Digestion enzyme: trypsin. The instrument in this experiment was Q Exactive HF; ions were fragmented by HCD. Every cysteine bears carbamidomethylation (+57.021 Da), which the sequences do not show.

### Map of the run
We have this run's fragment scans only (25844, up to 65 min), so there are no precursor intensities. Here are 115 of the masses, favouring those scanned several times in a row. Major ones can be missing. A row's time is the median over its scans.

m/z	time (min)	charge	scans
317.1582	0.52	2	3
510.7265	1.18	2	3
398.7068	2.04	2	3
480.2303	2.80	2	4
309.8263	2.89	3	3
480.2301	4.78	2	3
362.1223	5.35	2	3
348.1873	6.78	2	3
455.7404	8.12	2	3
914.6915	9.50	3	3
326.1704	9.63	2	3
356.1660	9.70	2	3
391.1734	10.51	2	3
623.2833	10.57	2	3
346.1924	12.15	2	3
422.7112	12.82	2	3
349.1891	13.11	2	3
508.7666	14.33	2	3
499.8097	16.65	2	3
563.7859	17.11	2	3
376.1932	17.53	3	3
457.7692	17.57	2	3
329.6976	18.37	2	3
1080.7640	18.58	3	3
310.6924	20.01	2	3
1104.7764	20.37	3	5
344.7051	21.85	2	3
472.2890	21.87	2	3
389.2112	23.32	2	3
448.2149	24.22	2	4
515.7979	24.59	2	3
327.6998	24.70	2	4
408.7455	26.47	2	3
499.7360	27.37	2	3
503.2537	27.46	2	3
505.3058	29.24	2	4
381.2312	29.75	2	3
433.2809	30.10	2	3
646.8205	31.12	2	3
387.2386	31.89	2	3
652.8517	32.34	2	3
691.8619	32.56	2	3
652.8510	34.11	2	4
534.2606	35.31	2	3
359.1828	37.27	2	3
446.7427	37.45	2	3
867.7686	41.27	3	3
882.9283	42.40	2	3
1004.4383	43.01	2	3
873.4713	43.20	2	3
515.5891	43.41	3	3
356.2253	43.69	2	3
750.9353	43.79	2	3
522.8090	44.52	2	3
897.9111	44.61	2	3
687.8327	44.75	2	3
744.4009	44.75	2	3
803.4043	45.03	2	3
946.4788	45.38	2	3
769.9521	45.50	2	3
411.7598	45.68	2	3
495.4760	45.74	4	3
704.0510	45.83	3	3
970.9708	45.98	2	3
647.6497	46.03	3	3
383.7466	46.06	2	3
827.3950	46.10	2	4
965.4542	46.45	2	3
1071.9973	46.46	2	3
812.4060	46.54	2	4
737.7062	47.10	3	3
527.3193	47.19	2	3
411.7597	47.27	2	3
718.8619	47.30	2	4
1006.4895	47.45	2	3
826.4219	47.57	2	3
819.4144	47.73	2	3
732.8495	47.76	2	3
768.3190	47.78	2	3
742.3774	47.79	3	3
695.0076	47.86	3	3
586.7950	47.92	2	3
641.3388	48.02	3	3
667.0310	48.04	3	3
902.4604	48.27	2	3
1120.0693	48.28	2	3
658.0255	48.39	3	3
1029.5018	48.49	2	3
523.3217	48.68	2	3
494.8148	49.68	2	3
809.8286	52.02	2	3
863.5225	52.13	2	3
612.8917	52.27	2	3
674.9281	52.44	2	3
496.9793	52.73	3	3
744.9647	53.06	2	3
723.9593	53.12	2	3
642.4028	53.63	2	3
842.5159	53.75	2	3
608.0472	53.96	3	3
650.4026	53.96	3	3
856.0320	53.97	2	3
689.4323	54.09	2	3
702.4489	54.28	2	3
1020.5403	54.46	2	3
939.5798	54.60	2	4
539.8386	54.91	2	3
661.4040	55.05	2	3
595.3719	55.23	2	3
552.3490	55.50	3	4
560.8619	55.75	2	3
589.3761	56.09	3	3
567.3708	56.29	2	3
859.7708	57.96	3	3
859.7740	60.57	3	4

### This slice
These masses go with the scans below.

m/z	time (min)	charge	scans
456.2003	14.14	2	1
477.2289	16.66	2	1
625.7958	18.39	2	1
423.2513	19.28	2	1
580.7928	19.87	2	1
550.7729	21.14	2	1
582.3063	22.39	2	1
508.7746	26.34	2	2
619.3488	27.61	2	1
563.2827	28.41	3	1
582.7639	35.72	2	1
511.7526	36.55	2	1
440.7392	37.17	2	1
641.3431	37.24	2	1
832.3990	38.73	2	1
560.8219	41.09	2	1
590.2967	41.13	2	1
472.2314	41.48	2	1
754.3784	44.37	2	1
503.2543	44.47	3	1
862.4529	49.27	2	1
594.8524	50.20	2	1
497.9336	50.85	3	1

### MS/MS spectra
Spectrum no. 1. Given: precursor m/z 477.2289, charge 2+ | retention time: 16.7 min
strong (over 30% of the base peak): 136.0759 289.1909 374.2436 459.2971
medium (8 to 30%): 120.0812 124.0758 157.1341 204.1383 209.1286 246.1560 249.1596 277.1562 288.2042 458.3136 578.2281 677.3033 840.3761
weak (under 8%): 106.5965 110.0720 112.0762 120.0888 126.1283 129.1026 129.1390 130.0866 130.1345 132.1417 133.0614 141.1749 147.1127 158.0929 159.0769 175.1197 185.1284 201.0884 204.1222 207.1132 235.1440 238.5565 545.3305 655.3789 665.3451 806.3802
Suggested sequence: IYVCGDAR - near certain, 98%
Interpreted peaks: imm. Y (136.0759), y1-NH3 (158.0929), y1 (175.1197), y2 (246.1560), a2 (249.1596), b2 (277.1562), y5 (578.2281), y6 (677.3033), y7 (840.3761)

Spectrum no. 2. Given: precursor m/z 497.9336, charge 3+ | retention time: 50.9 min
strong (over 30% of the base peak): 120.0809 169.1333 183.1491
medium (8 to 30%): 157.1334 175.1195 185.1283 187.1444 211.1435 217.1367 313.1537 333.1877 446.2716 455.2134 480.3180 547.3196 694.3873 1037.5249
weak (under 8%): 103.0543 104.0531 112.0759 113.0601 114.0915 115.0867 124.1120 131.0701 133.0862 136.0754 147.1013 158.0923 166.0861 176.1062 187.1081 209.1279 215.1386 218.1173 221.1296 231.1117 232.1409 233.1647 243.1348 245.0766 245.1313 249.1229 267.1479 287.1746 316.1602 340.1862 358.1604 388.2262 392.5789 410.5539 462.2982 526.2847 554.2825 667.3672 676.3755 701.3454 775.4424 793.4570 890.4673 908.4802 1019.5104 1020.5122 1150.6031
Suggested sequence: LMPIEDVFTITGR - near certain, 99%
Interpreted peaks: imm. M (104.0531), imm. F (120.0809), y1-NH3 (158.0923), y1 (175.1195), internal PI-CO (183.1491), internal TI-CO (187.1444), internal PI (211.1435), internal TI (215.1386), a2 (217.1367), internal FT-CO (221.1296), internal FT-H2O (231.1117), y2 (232.1409), internal IE (243.1348), internal ED (245.0766), b2 (245.1313), internal FT (249.1229), y3-NH3 (316.1602), y3 (333.1877), internal PIE (340.1862), internal IED (358.1604), y7-H2O²⁺ (388.2262), y4 (446.2716), internal PIED (455.2134), y5 (547.3196), internal PIEDV (554.2825), y6-H2O (676.3755), y6 (694.3873), internal PIEDVF (701.3454), y7-H2O (775.4424), y7 (793.4570), y8-H2O (890.4673), y8 (908.4802), y9-H2O (1019.5104), y9-H2O iso1 (1020.5122), y9 (1037.5249), y10 (1150.6031)

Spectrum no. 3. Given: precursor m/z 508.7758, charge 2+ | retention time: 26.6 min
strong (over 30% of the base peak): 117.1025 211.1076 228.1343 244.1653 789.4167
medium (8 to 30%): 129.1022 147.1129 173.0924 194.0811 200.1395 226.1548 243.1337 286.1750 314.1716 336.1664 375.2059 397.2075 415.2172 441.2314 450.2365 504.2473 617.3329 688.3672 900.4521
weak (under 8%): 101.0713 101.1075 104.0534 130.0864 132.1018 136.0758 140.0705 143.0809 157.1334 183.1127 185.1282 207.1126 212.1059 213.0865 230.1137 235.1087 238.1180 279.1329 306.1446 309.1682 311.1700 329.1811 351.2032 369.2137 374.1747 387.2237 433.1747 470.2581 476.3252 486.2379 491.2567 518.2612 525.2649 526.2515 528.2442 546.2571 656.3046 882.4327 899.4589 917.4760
Suggested sequence: VQTAIEMPK - near certain, 99%
Interpreted peaks: imm. Q (101.0713), imm. K (101.1075), imm. M (104.0534), y1-H2O (129.1022), y1-NH3 (130.0864), y1 (147.1129), internal AI-CO (157.1334), internal TA (173.0924), internal AI (185.1282), a2 (200.1395), b2-NH3 (211.1076), y2-H2O (226.1548), b2 (228.1343), internal QT (230.1137), internal IE (243.1337), y2 (244.1653), internal TAI (286.1750), y5²⁺ (309.1682), b3-H2O (311.1700), internal AIE (314.1716), b3 (329.1811), internal IEM (374.1747), y3 (375.2059), internal TAIE (415.2172), y8-H2O²⁺ (450.2365), y4-H2O (486.2379), y4 (504.2473), y5 (617.3329), y6 (688.3672), y7 (789.4167), y8-H2O (899.4589), y8-NH3 (900.4521), y8 (917.4760)

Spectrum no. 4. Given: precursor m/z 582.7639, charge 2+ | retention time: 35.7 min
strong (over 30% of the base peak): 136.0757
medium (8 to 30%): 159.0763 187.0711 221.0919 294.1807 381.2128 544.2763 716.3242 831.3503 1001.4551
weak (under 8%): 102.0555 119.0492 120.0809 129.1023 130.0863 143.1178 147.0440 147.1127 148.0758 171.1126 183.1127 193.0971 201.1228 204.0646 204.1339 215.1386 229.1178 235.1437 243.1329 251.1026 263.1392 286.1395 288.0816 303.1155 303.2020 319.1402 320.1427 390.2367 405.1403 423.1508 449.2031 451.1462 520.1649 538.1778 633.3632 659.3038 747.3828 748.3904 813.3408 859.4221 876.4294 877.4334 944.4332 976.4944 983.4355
Suggested sequence: YGIDGDYSFK - near certain, 99%
Interpreted peaks: imm. F (120.0809), y1-H2O (129.1023), y1-NH3 (130.0863), imm. Y (136.0757), internal GI-CO (143.1178), y1 (147.1127), internal GI (171.1126), a2 (193.0971), internal ID-CO (201.1228), b2 (221.0919), internal ID (229.1178), internal YS (251.1026), internal GID (286.1395), internal DGD (288.0816), y2 (294.1807), y3 (381.2128), internal GDYS (423.1508), b4 (449.2031), internal DGDY (451.1462), y4 (544.2763), y5 (659.3038), y6 (716.3242), y7-H2O (813.3408), y7 (831.3503), y8 (944.4332), y9 (1001.4551)

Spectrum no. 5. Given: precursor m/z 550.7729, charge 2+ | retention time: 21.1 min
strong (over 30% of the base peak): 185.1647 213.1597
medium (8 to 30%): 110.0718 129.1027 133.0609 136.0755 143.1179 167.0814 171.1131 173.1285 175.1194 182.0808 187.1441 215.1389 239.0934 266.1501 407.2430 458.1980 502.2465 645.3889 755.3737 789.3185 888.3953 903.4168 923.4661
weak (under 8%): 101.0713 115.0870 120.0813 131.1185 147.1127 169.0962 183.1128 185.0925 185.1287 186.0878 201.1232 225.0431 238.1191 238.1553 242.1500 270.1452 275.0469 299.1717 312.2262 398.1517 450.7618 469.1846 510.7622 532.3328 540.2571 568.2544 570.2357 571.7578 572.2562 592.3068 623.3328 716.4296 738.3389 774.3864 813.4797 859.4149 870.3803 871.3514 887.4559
Suggested sequence: VIVAMEHTSN - toss-up, 55%
Interpreted peaks: imm. H (110.0718), y1 (133.0609), a2 (185.1647), b2 (213.1597), b3 (312.2262), internal MEH (398.1517), y4 (458.1980), internal AMEH (469.1846), y7 (789.3185), y8-H2O (870.3803), y8-NH3 (871.3514), y8 (888.3953)

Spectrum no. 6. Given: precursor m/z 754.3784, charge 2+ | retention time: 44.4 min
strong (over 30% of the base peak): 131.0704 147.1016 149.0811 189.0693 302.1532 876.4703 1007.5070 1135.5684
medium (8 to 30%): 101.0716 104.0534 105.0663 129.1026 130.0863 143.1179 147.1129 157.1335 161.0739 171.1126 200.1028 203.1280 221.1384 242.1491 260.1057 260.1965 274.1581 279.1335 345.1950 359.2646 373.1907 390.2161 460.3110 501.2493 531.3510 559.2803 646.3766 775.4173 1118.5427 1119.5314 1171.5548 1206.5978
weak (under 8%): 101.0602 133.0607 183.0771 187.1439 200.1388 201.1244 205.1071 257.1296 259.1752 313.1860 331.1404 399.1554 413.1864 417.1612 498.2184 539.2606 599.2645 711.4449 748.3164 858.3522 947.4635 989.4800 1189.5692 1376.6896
Suggested sequence: MGLAQMTEDATVIK - near certain, 99%
Interpreted peaks: imm. Q (101.0716), imm. M (104.0534), y1-H2O (129.1026), y1-NH3 (130.0863), internal GL-CO (143.1179), y1 (147.1129), a2 (161.0739), internal GL (171.1126), b2 (189.0693), internal AQ (200.1028), internal TV (201.1244), internal GLA (242.1491), internal QM (260.1057), y2 (260.1965), a3 (274.1581), b3 (302.1532), internal LAQ (313.1860), internal AQM (331.1404), a4 (345.1950), y3 (359.2646), b4 (373.1907), internal TEDA (417.1612), y4 (460.3110), b5 (501.2493), y5 (531.3510), y10-H2O²⁺ (559.2803), y6 (646.3766), y7 (775.4173), y8 (876.4703), y9 (1007.5070), y10-NH3 (1118.5427), y10 (1135.5684), y11-NH3 (1189.5692), y11 (1206.5978)

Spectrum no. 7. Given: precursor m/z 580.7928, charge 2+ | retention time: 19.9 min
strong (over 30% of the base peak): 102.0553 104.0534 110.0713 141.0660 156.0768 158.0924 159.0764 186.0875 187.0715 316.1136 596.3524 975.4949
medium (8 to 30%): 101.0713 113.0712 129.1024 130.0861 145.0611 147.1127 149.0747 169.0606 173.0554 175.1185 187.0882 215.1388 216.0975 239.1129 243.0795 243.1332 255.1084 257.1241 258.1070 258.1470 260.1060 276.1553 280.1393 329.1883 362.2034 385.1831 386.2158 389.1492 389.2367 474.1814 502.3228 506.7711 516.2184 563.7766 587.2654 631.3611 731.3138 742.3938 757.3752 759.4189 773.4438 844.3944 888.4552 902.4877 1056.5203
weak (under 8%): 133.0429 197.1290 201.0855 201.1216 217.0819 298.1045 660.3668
Suggested sequence: NASEQELIEK - near certain, 99%
Interpreted peaks: imm. Q (101.0713), imm. E (102.0553), y1-H2O (129.1024), y1-NH3 (130.0861), y1 (147.1127), a2 (158.0924), b2-NH3 (169.0606), b2 (186.0875), b3-H2O (255.1084), y2-H2O (258.1470), y2 (276.1553), y3 (389.2367), internal SEQE (474.1814), y4 (502.3228), y5 (631.3611), y6-NH3 (742.3938), y6 (759.4189), y7 (888.4552), y8 (975.4949)

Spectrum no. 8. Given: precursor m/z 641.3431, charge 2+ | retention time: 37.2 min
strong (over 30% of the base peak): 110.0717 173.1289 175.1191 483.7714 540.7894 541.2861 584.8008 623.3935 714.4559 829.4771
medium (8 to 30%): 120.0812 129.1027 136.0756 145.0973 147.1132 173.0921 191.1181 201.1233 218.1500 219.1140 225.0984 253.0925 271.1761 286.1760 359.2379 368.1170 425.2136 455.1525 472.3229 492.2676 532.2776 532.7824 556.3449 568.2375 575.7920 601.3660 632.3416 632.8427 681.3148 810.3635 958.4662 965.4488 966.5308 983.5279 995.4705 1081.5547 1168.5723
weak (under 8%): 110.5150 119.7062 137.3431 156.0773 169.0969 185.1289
Suggested sequence: LSDHDIELALR - near certain, 99%
Interpreted peaks: imm. H (110.0717), a2 (173.1289), y1 (175.1191), internal LA (185.1289), b2 (201.1233), internal DH-CO (225.0984), internal DH (253.0925), y2-NH3 (271.1761), y3 (359.2379), internal DHD (368.1170), internal SDHD (455.1525), y4 (472.3229), y8²⁺ (483.7714), y9-H2O²⁺ (532.2776), y9-H2O²⁺ iso1 (532.7824), y9²⁺ (541.2861), b5 (568.2375), y10-H2O²⁺ (575.7920), y10²⁺ (584.8008), y5 (601.3660), prec-H2O²⁺ (632.3416), prec-H2O²⁺ iso1 (632.8427), b6 (681.3148), y6 (714.4559), b7 (810.3635), y7 (829.4771), y8 (966.5308), y9 (1081.5547)

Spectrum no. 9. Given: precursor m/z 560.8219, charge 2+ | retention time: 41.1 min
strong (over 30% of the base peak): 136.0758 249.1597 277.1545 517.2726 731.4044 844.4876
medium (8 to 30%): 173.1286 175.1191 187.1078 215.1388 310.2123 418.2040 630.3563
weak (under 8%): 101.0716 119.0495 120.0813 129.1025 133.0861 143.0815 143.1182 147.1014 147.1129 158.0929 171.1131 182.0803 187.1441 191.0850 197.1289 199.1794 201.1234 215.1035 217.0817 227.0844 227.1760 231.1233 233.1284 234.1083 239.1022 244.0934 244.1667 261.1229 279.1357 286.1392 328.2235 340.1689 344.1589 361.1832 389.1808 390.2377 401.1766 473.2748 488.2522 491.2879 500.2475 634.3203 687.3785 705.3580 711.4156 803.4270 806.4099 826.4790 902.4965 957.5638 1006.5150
Suggested sequence: YILTIVGGER - near certain, 99%
Interpreted peaks: imm. Y (136.0758), y1-NH3 (158.0929), y1 (175.1191), internal LT-CO (187.1441), internal LT-H2O (197.1289), internal IL-CO (199.1794), internal LT (215.1388), internal IL (227.1760), internal GGE (244.0934), a2 (249.1597), b2 (277.1545), internal ILT-H2O (310.2123), internal ILT (328.2235), y3-NH3 (344.1589), y3 (361.1832), b3 (390.2377), y4-NH3 (401.1766), y4 (418.2040), b4-H2O (473.2748), b4 (491.2879), y5-NH3 (500.2475), y5 (517.2726), y6 (630.3563), y7 (731.4044), y8-H2O (826.4790), y8 (844.4876), y9 (957.5638)

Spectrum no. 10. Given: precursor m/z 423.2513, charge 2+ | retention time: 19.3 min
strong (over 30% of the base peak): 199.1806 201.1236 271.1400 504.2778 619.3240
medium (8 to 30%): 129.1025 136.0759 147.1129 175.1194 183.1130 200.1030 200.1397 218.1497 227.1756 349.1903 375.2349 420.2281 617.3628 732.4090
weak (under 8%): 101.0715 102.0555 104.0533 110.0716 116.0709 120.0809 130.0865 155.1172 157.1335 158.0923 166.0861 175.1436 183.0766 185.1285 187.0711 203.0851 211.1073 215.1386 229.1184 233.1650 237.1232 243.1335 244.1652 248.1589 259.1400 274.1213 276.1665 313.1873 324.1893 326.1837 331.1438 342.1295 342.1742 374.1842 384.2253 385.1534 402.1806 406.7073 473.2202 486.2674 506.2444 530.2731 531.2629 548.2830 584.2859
Suggested sequence: LIAQAMAK - near certain, 99%
Interpreted peaks: imm. Q (101.0715), imm. M (104.0533), y1-H2O (129.1025), y1-NH3 (130.0865), y1 (147.1129), internal IA-CO (157.1335), internal IA (185.1285), a2 (199.1806), internal AQ (200.1030), y2-H2O (200.1397), y2-NH3 (201.1236), internal AM (203.0851), y2 (218.1497), b2 (227.1756), internal AQA (271.1400), internal AMA (274.1213), internal IAQ (313.1873), internal QAM (331.1438), y3 (349.1903), internal IAQA (384.2253), internal AQAM (402.1806), y4 (420.2281), y5-NH3 (531.2629), y5 (548.2830), y6 (619.3240), y7 (732.4090)

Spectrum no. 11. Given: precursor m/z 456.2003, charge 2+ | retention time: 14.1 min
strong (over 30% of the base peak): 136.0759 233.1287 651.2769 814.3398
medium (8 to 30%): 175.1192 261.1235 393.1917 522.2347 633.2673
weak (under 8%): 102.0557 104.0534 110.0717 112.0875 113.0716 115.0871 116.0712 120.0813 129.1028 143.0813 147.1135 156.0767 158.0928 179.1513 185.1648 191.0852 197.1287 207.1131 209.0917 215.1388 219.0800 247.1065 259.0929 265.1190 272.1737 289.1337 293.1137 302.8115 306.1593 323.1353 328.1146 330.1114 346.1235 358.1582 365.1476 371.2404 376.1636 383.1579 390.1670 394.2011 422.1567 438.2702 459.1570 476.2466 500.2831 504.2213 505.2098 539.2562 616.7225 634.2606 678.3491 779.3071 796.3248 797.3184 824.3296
Suggested sequence: PYEESMR - near certain, 99%
Interpreted peaks: imm. E (102.0557), imm. M (104.0534), imm. R-NH3 (112.0875), imm. Y (136.0759), y1-NH3 (158.0928), y1 (175.1192), internal SM-CO (191.0852), internal SM (219.0800), a2 (233.1287), internal EE (259.0929), b2 (261.1235), internal YE-CO (265.1190), y2-NH3 (289.1337), internal YE (293.1137), y2 (306.1593), internal EES-H2O (328.1146), internal EES (346.1235), y3-NH3 (376.1636), b3 (390.1670), y3 (393.1917), internal YEE (422.1567), y4-H2O (504.2213), y4-NH3 (505.2098), y4 (522.2347), y5-H2O (633.2673), y5 (651.2769), y6-H2O (796.3248), y6-NH3 (797.3184), y6 (814.3398)

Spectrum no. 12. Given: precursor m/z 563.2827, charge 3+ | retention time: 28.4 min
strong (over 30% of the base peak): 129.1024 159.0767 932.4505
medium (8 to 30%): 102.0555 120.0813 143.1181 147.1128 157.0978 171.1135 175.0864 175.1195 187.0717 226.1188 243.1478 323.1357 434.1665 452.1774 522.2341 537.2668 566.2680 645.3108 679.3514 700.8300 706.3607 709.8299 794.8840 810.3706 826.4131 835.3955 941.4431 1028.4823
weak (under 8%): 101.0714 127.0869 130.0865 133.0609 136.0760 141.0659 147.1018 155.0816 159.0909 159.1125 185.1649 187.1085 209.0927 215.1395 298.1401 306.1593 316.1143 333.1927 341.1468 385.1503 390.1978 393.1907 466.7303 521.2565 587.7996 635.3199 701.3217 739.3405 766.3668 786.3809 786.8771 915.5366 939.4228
Suggested sequence: VGIEDNKPEAIESMR - near certain, 99%
Interpreted peaks: imm. E (102.0555), a2 (129.1024), internal GI-CO (143.1181), b2 (157.0978), internal GI (171.1135), y1 (175.1195), internal PEA (298.1401), y2 (306.1593), y3 (393.1907), y8²⁺ (466.7303), y4 (522.2341), y10²⁺ (587.7996), y5 (635.3199), y11²⁺ (645.3108), y12-H2O²⁺ (700.8300), y12-NH3²⁺ (701.3217), y6 (706.3607), y12²⁺ (709.8299), y13²⁺ (766.3668), y14-NH3²⁺ (786.3809), y14-NH3²⁺ iso1 (786.8771), y14²⁺ (794.8840), y7 (835.3955), y8 (932.4505)

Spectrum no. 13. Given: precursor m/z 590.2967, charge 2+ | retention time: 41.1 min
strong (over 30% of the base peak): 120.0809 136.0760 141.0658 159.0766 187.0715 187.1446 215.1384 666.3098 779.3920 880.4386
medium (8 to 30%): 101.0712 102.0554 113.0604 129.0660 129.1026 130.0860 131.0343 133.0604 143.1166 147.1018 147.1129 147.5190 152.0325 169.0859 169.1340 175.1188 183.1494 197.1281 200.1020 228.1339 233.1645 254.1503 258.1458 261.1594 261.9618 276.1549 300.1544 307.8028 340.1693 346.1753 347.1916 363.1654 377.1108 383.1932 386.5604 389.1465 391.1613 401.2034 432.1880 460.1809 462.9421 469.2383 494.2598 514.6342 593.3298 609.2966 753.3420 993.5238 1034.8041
Suggested sequence: GELTLGDFAEK - near certain, 99%
Interpreted peaks: imm. E (102.0554), imm. F (120.0809), y1-H2O (129.1026), y1-NH3 (130.0860), y1 (147.1129), a2 (159.0766), b2 (187.0715), internal LT-CO (187.1446), internal LT-H2O (197.1281), internal LT (215.1384), y2-H2O (258.1458), y2 (276.1549), b3 (300.1544), y3 (347.1916), b4-H2O (383.1932), internal GDFA (391.1613), b4 (401.2034), y4 (494.2598), y6 (666.3098), y7 (779.3920), y8 (880.4386), y9 (993.5238)

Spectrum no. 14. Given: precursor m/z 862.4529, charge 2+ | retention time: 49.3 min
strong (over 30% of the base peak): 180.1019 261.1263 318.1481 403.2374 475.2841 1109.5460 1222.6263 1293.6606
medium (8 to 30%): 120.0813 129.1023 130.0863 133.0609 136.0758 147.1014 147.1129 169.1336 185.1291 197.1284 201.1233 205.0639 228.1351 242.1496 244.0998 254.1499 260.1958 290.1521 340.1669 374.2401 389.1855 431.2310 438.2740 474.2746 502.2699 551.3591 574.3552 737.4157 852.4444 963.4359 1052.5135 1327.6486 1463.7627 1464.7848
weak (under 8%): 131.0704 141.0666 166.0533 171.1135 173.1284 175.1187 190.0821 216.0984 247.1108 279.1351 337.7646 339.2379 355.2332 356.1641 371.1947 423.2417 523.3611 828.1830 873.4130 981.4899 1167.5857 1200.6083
Suggested sequence: LM[Oxidation]GIALGAEDYVTNLK - near certain, 99%
Interpreted peaks: y1-H2O (129.1023), y1-NH3 (130.0863), imm. Y (136.0758), y1 (147.1129), internal GI (171.1135), internal VT-CO (173.1284), internal IA (185.1291), b2-CH4SO (197.1284), internal VT (201.1233), internal M[Oxidation]G (205.0639), internal TN (216.0984), internal NL (228.1351), internal GIA (242.1496), b3-CH4SO (254.1499), y2 (260.1958), b2 (261.1263), a3 (290.1521), b3 (318.1481), internal GIAL (355.2332), internal LGAE (371.1947), y3 (374.2401), internal M[Oxidation]GIA (389.1855), a4 (403.2374), b4 (431.2310), a5 (474.2746), y4 (475.2841), b5 (502.2699), y5 (574.3552), y6 (737.4157), y7 (852.4444), y8 (981.4899), y9 (1052.5135), y10 (1109.5460), y11 (1222.6263), y12 (1293.6606), y14 (1463.7627)

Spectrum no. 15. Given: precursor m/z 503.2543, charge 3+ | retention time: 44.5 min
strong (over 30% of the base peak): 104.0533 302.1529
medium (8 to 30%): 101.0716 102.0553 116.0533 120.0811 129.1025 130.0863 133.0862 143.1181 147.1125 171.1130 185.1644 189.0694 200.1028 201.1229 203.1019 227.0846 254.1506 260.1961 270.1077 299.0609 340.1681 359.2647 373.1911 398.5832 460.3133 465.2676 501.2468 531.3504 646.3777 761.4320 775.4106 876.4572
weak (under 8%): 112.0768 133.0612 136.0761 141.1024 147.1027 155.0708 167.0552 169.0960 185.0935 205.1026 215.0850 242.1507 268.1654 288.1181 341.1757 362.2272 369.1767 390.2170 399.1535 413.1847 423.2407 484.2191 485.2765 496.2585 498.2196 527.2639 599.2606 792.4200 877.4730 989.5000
Same neutral mass as scan 6, at another charge and at about the same time. Recurring here: scan 6's y1, y2, y3, y4, y5, y6, y7 and y8.
Suggested sequence: MGLAQMTEDATVIK - near certain, 99%
Interpreted peaks: imm. Q (101.0716), imm. E (102.0553), imm. M (104.0533), y1-H2O (129.1025), y1-NH3 (130.0863), internal GL-CO (143.1181), y1 (147.1125), internal GL (171.1130), b2 (189.0694), internal AQ (200.1028), internal TV (201.1229), internal GLA (242.1507), y2 (260.1961), internal DAT-H2O (270.1077), internal DAT (288.1181), b3 (302.1529), y3 (359.2647), b4 (373.1911), y4 (460.3133), b5-NH3 (484.2191), b5 (501.2468), y5 (531.3504), y6 (646.3777), y7 (775.4106), y8 (876.4572), y9-H2O (989.5000)

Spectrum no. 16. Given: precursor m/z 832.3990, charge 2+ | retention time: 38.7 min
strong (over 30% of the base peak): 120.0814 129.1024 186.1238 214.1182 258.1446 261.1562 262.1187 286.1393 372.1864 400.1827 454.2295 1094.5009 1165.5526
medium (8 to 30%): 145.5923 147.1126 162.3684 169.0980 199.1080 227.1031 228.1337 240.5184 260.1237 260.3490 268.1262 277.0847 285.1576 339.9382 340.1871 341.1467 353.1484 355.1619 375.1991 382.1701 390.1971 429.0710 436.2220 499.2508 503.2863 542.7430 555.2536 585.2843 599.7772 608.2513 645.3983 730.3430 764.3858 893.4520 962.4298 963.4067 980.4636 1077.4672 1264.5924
Suggested sequence: DGINVANSENFIENK - near certain, 99%
Interpreted peaks: imm. F (120.0814), y1-H2O (129.1024), y1 (147.1126), internal NV-CO (186.1238), internal NV (214.1182), internal IN (228.1337), a3 (258.1446), y2 (261.1562), internal NF (262.1187), b3-H2O (268.1262), internal GIN (285.1576), b3 (286.1393), y3-H2O (372.1864), internal NFI (375.1991), b4-H2O (382.1701), y3 (390.1971), b4 (400.1827), b5 (499.2508), y4 (503.2863), y6 (764.3858), y7 (893.4520), y8 (980.4636), y9-NH3 (1077.4672), y9 (1094.5009), y10 (1165.5526), y11 (1264.5924)

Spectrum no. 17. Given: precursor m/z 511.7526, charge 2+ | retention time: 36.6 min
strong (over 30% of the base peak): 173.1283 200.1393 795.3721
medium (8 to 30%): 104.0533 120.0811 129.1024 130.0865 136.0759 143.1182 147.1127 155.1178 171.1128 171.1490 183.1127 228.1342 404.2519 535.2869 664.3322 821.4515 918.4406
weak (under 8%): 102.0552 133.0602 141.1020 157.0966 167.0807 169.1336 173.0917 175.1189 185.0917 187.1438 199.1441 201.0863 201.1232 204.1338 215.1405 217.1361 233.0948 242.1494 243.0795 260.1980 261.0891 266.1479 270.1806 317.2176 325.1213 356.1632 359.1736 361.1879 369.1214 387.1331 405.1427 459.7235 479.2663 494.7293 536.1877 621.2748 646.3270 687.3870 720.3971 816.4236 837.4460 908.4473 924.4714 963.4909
Suggested sequence: NLMEMSGIK - near certain, 99%
Interpreted peaks: imm. E (102.0552), imm. M (104.0533), y1-H2O (129.1024), y1-NH3 (130.0865), internal GI-CO (143.1182), y1 (147.1127), internal GI (171.1128), a2 (200.1393), b2 (228.1342), internal ME-CO (233.0948), internal ME-H2O (243.0795), y2 (260.1980), internal ME (261.0891), y3 (317.2176), b3 (359.1736), y4 (404.2519), internal EMSG (405.1427), y5 (535.2869), y6-H2O (646.3270), y6 (664.3322), y7 (795.3721), y8 (908.4473)

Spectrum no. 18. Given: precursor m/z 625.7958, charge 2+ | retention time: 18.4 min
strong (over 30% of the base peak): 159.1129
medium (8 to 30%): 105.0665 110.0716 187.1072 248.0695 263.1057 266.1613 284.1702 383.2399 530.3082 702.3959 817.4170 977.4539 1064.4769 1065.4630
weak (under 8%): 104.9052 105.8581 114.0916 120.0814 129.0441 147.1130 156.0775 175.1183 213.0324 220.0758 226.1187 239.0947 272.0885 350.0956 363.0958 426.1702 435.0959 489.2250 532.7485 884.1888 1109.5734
Suggested sequence: SVSCDTAFVHK - near certain, 99%
Interpreted peaks: imm. H (110.0716), imm. F (120.0814), y1 (147.1130), a2 (159.1129), b2 (187.1072), internal SC-CO (220.0758), internal SC (248.0695), y2-H2O (266.1613), y2 (284.1702), internal SCD (363.0958), y3 (383.2399), y8²⁺ (489.2250), y4 (530.3082), y9²⁺ (532.7485), y6 (702.3959), y7 (817.4170), y8 (977.4539), y9 (1064.4769)

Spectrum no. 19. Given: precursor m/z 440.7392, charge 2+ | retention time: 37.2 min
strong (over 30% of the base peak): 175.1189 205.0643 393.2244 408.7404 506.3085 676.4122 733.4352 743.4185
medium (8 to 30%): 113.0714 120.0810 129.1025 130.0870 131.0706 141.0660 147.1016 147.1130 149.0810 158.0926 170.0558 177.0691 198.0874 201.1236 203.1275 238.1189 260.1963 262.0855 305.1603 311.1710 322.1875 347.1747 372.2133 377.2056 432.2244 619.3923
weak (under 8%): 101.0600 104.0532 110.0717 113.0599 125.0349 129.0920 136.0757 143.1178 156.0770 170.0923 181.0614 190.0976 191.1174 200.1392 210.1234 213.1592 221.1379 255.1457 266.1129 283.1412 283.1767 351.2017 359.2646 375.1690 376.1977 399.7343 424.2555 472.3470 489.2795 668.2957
Suggested sequence: M[Oxidation]GGILAFR - near certain, 99%
Interpreted peaks: imm. M (104.0532), imm. F (120.0810), b2-CH4SO (141.0660), y1-NH3 (158.0926), y1 (175.1189), a2 (177.0691), b3-CH4SO (198.0874), b2 (205.0643), b3 (262.0855), y2-NH3 (305.1603), b4-CH4SO (311.1710), y2 (322.1875), a4 (347.1747), b4 (375.1690), y3-NH3 (376.1977), y3 (393.2244), prec-CH4SO²⁺ (408.7404), b5-CH4SO (424.2555), prec-NH3²⁺ (432.2244), y4-NH3 (489.2795), y4 (506.3085), y5 (619.3923), y6 (676.4122), y7 (733.4352)

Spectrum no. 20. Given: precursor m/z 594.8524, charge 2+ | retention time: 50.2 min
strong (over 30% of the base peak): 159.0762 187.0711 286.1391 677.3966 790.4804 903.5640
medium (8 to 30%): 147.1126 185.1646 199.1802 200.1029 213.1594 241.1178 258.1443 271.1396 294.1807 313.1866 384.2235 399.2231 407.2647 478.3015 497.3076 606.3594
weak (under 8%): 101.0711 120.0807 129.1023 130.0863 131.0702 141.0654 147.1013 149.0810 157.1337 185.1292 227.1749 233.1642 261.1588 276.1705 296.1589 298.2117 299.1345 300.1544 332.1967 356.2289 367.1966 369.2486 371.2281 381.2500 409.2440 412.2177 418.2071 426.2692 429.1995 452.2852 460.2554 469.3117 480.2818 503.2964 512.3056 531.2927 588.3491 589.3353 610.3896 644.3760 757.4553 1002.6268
Suggested sequence: DAVIIAQALFK - near certain, 99%
Interpreted peaks: imm. Q (101.0711), imm. F (120.0807), y1-H2O (129.1023), y1-NH3 (130.0863), y1 (147.1126), internal IA-CO (157.1337), a2 (159.0762), internal IA (185.1292), internal VI-CO (185.1646), b2 (187.0711), internal II-CO (199.1802), internal AQ (200.1029), internal VI (213.1594), internal II (227.1749), internal LF-CO (233.1642), a3 (258.1443), internal LF (261.1588), internal AQA (271.1396), y2-H2O (276.1705), b3 (286.1391), y2 (294.1807), internal IIA (298.2117), internal IAQ (313.1866), internal ALF (332.1967), a4 (371.2281), internal IAQA (384.2235), b4 (399.2231), y3 (407.2647), internal IIAQ (426.2692), y8²⁺ (452.2852), internal QALF (460.2554), y4 (478.3015), b5 (512.3056), y5-NH3 (589.3353), y5 (606.3594), y6 (677.3966), y7 (790.4804), y8 (903.5640), y9 (1002.6268)

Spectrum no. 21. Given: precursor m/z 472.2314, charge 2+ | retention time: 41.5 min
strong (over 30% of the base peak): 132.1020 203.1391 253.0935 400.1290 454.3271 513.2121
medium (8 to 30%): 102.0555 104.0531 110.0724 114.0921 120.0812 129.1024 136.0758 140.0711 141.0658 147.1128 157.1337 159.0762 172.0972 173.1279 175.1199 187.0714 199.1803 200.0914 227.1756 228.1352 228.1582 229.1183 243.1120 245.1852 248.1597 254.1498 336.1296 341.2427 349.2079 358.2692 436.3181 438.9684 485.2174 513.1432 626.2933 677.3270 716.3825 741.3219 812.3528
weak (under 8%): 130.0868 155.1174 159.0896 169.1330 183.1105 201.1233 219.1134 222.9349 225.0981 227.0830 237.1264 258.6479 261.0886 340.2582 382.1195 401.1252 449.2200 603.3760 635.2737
Suggested sequence: DHM[Oxidation]ILDAL - near certain, 99%
Interpreted peaks: imm. M (104.0531), imm. H (110.0724), y1-H2O (114.0921), y1 (132.1020), y2 (203.1391), a2 (225.0981), b2 (253.0935), b3-CH4SO (336.1296), b3-H2O (382.1195), b3 (400.1290), a4 (485.2174), b4 (513.2121), b5 (626.2933), b6-CH4SO (677.3270), b6 (741.3219), b7 (812.3528)

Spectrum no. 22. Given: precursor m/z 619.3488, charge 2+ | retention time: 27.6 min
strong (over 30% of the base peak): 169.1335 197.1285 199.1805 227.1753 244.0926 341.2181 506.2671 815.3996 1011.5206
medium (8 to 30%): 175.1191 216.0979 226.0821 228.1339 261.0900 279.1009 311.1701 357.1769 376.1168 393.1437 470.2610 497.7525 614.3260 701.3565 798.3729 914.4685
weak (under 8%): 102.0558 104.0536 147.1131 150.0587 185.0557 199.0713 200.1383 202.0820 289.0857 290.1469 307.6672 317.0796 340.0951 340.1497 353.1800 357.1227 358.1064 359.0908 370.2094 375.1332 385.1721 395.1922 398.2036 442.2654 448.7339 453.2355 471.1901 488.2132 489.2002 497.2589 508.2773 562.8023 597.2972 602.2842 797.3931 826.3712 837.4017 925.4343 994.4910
Suggested sequence: IIPVNSPNIDR - near certain, 99%
Interpreted peaks: internal PV-CO (169.1335), y1 (175.1191), internal PV (197.1285), a2 (199.1805), internal NI-CO (200.1383), internal NS (202.0820), b2 (227.1753), internal NI (228.1339), y2 (290.1469), y5²⁺ (307.6672), internal PVN (311.1701), internal PVNS (398.2036), y8-H2O²⁺ (448.7339), y9-H2O²⁺ (497.2589), y9-NH3²⁺ (497.7525), y9²⁺ (506.2671), y10²⁺ (562.8023), y5-NH3 (597.2972), y5 (614.3260), y6 (701.3565), y7-H2O (797.3931), y7-NH3 (798.3729), y7 (815.3996), y8 (914.4685), y9-NH3 (994.4910), y9 (1011.5206)

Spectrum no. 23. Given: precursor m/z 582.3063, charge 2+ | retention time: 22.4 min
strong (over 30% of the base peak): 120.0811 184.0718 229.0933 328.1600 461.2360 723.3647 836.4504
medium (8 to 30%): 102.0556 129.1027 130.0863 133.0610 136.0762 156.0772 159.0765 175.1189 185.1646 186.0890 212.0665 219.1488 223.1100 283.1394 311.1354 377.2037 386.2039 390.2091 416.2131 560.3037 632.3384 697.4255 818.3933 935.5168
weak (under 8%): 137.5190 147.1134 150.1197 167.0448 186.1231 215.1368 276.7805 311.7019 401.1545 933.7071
Suggested sequence: NNVIYVGQEK - near certain, 99%
Interpreted peaks: imm. E (102.0556), y1-H2O (129.1027), y1-NH3 (130.0863), imm. Y (136.0762), y1 (147.1134), internal GQ (186.0890), b2-NH3 (212.0665), b2 (229.0933), b3-NH3 (311.1354), b3 (328.1600), y3-H2O (386.2039), y4 (461.2360), y5 (560.3037), y6 (723.3647), y7 (836.4504), y8 (935.5168)

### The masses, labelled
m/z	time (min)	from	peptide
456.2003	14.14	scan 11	PYEESMR
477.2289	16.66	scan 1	IYVCGDAR
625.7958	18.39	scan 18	SVSCDTAFVHK
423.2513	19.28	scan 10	LIAQAMAK
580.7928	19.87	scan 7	NASEQELIEK
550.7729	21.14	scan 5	VIVAMEHTSN (uncertain)
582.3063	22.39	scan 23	NNVIYVGQEK
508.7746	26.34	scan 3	VQTAIEMPK
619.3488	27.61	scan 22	IIPVNSPNIDR
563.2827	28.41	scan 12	VGIEDNKPEAIESMR
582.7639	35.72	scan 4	YGIDGDYSFK
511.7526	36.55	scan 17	NLMEMSGIK
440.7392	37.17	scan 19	M[Oxidation]GGILAFR
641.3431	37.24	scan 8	LSDHDIELALR
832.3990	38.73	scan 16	DGINVANSENFIENK
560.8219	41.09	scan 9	YILTIVGGER
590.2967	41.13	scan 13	GELTLGDFAEK
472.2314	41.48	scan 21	DHM[Oxidation]ILDAL
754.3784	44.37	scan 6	MGLAQMTEDATVIK
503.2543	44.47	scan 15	MGLAQMTEDATVIK
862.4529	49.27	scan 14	LM[Oxidation]GIALGAEDYVTNLK
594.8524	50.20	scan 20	DAVIIAQALFK
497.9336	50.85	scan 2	LMPIEDVFTITGR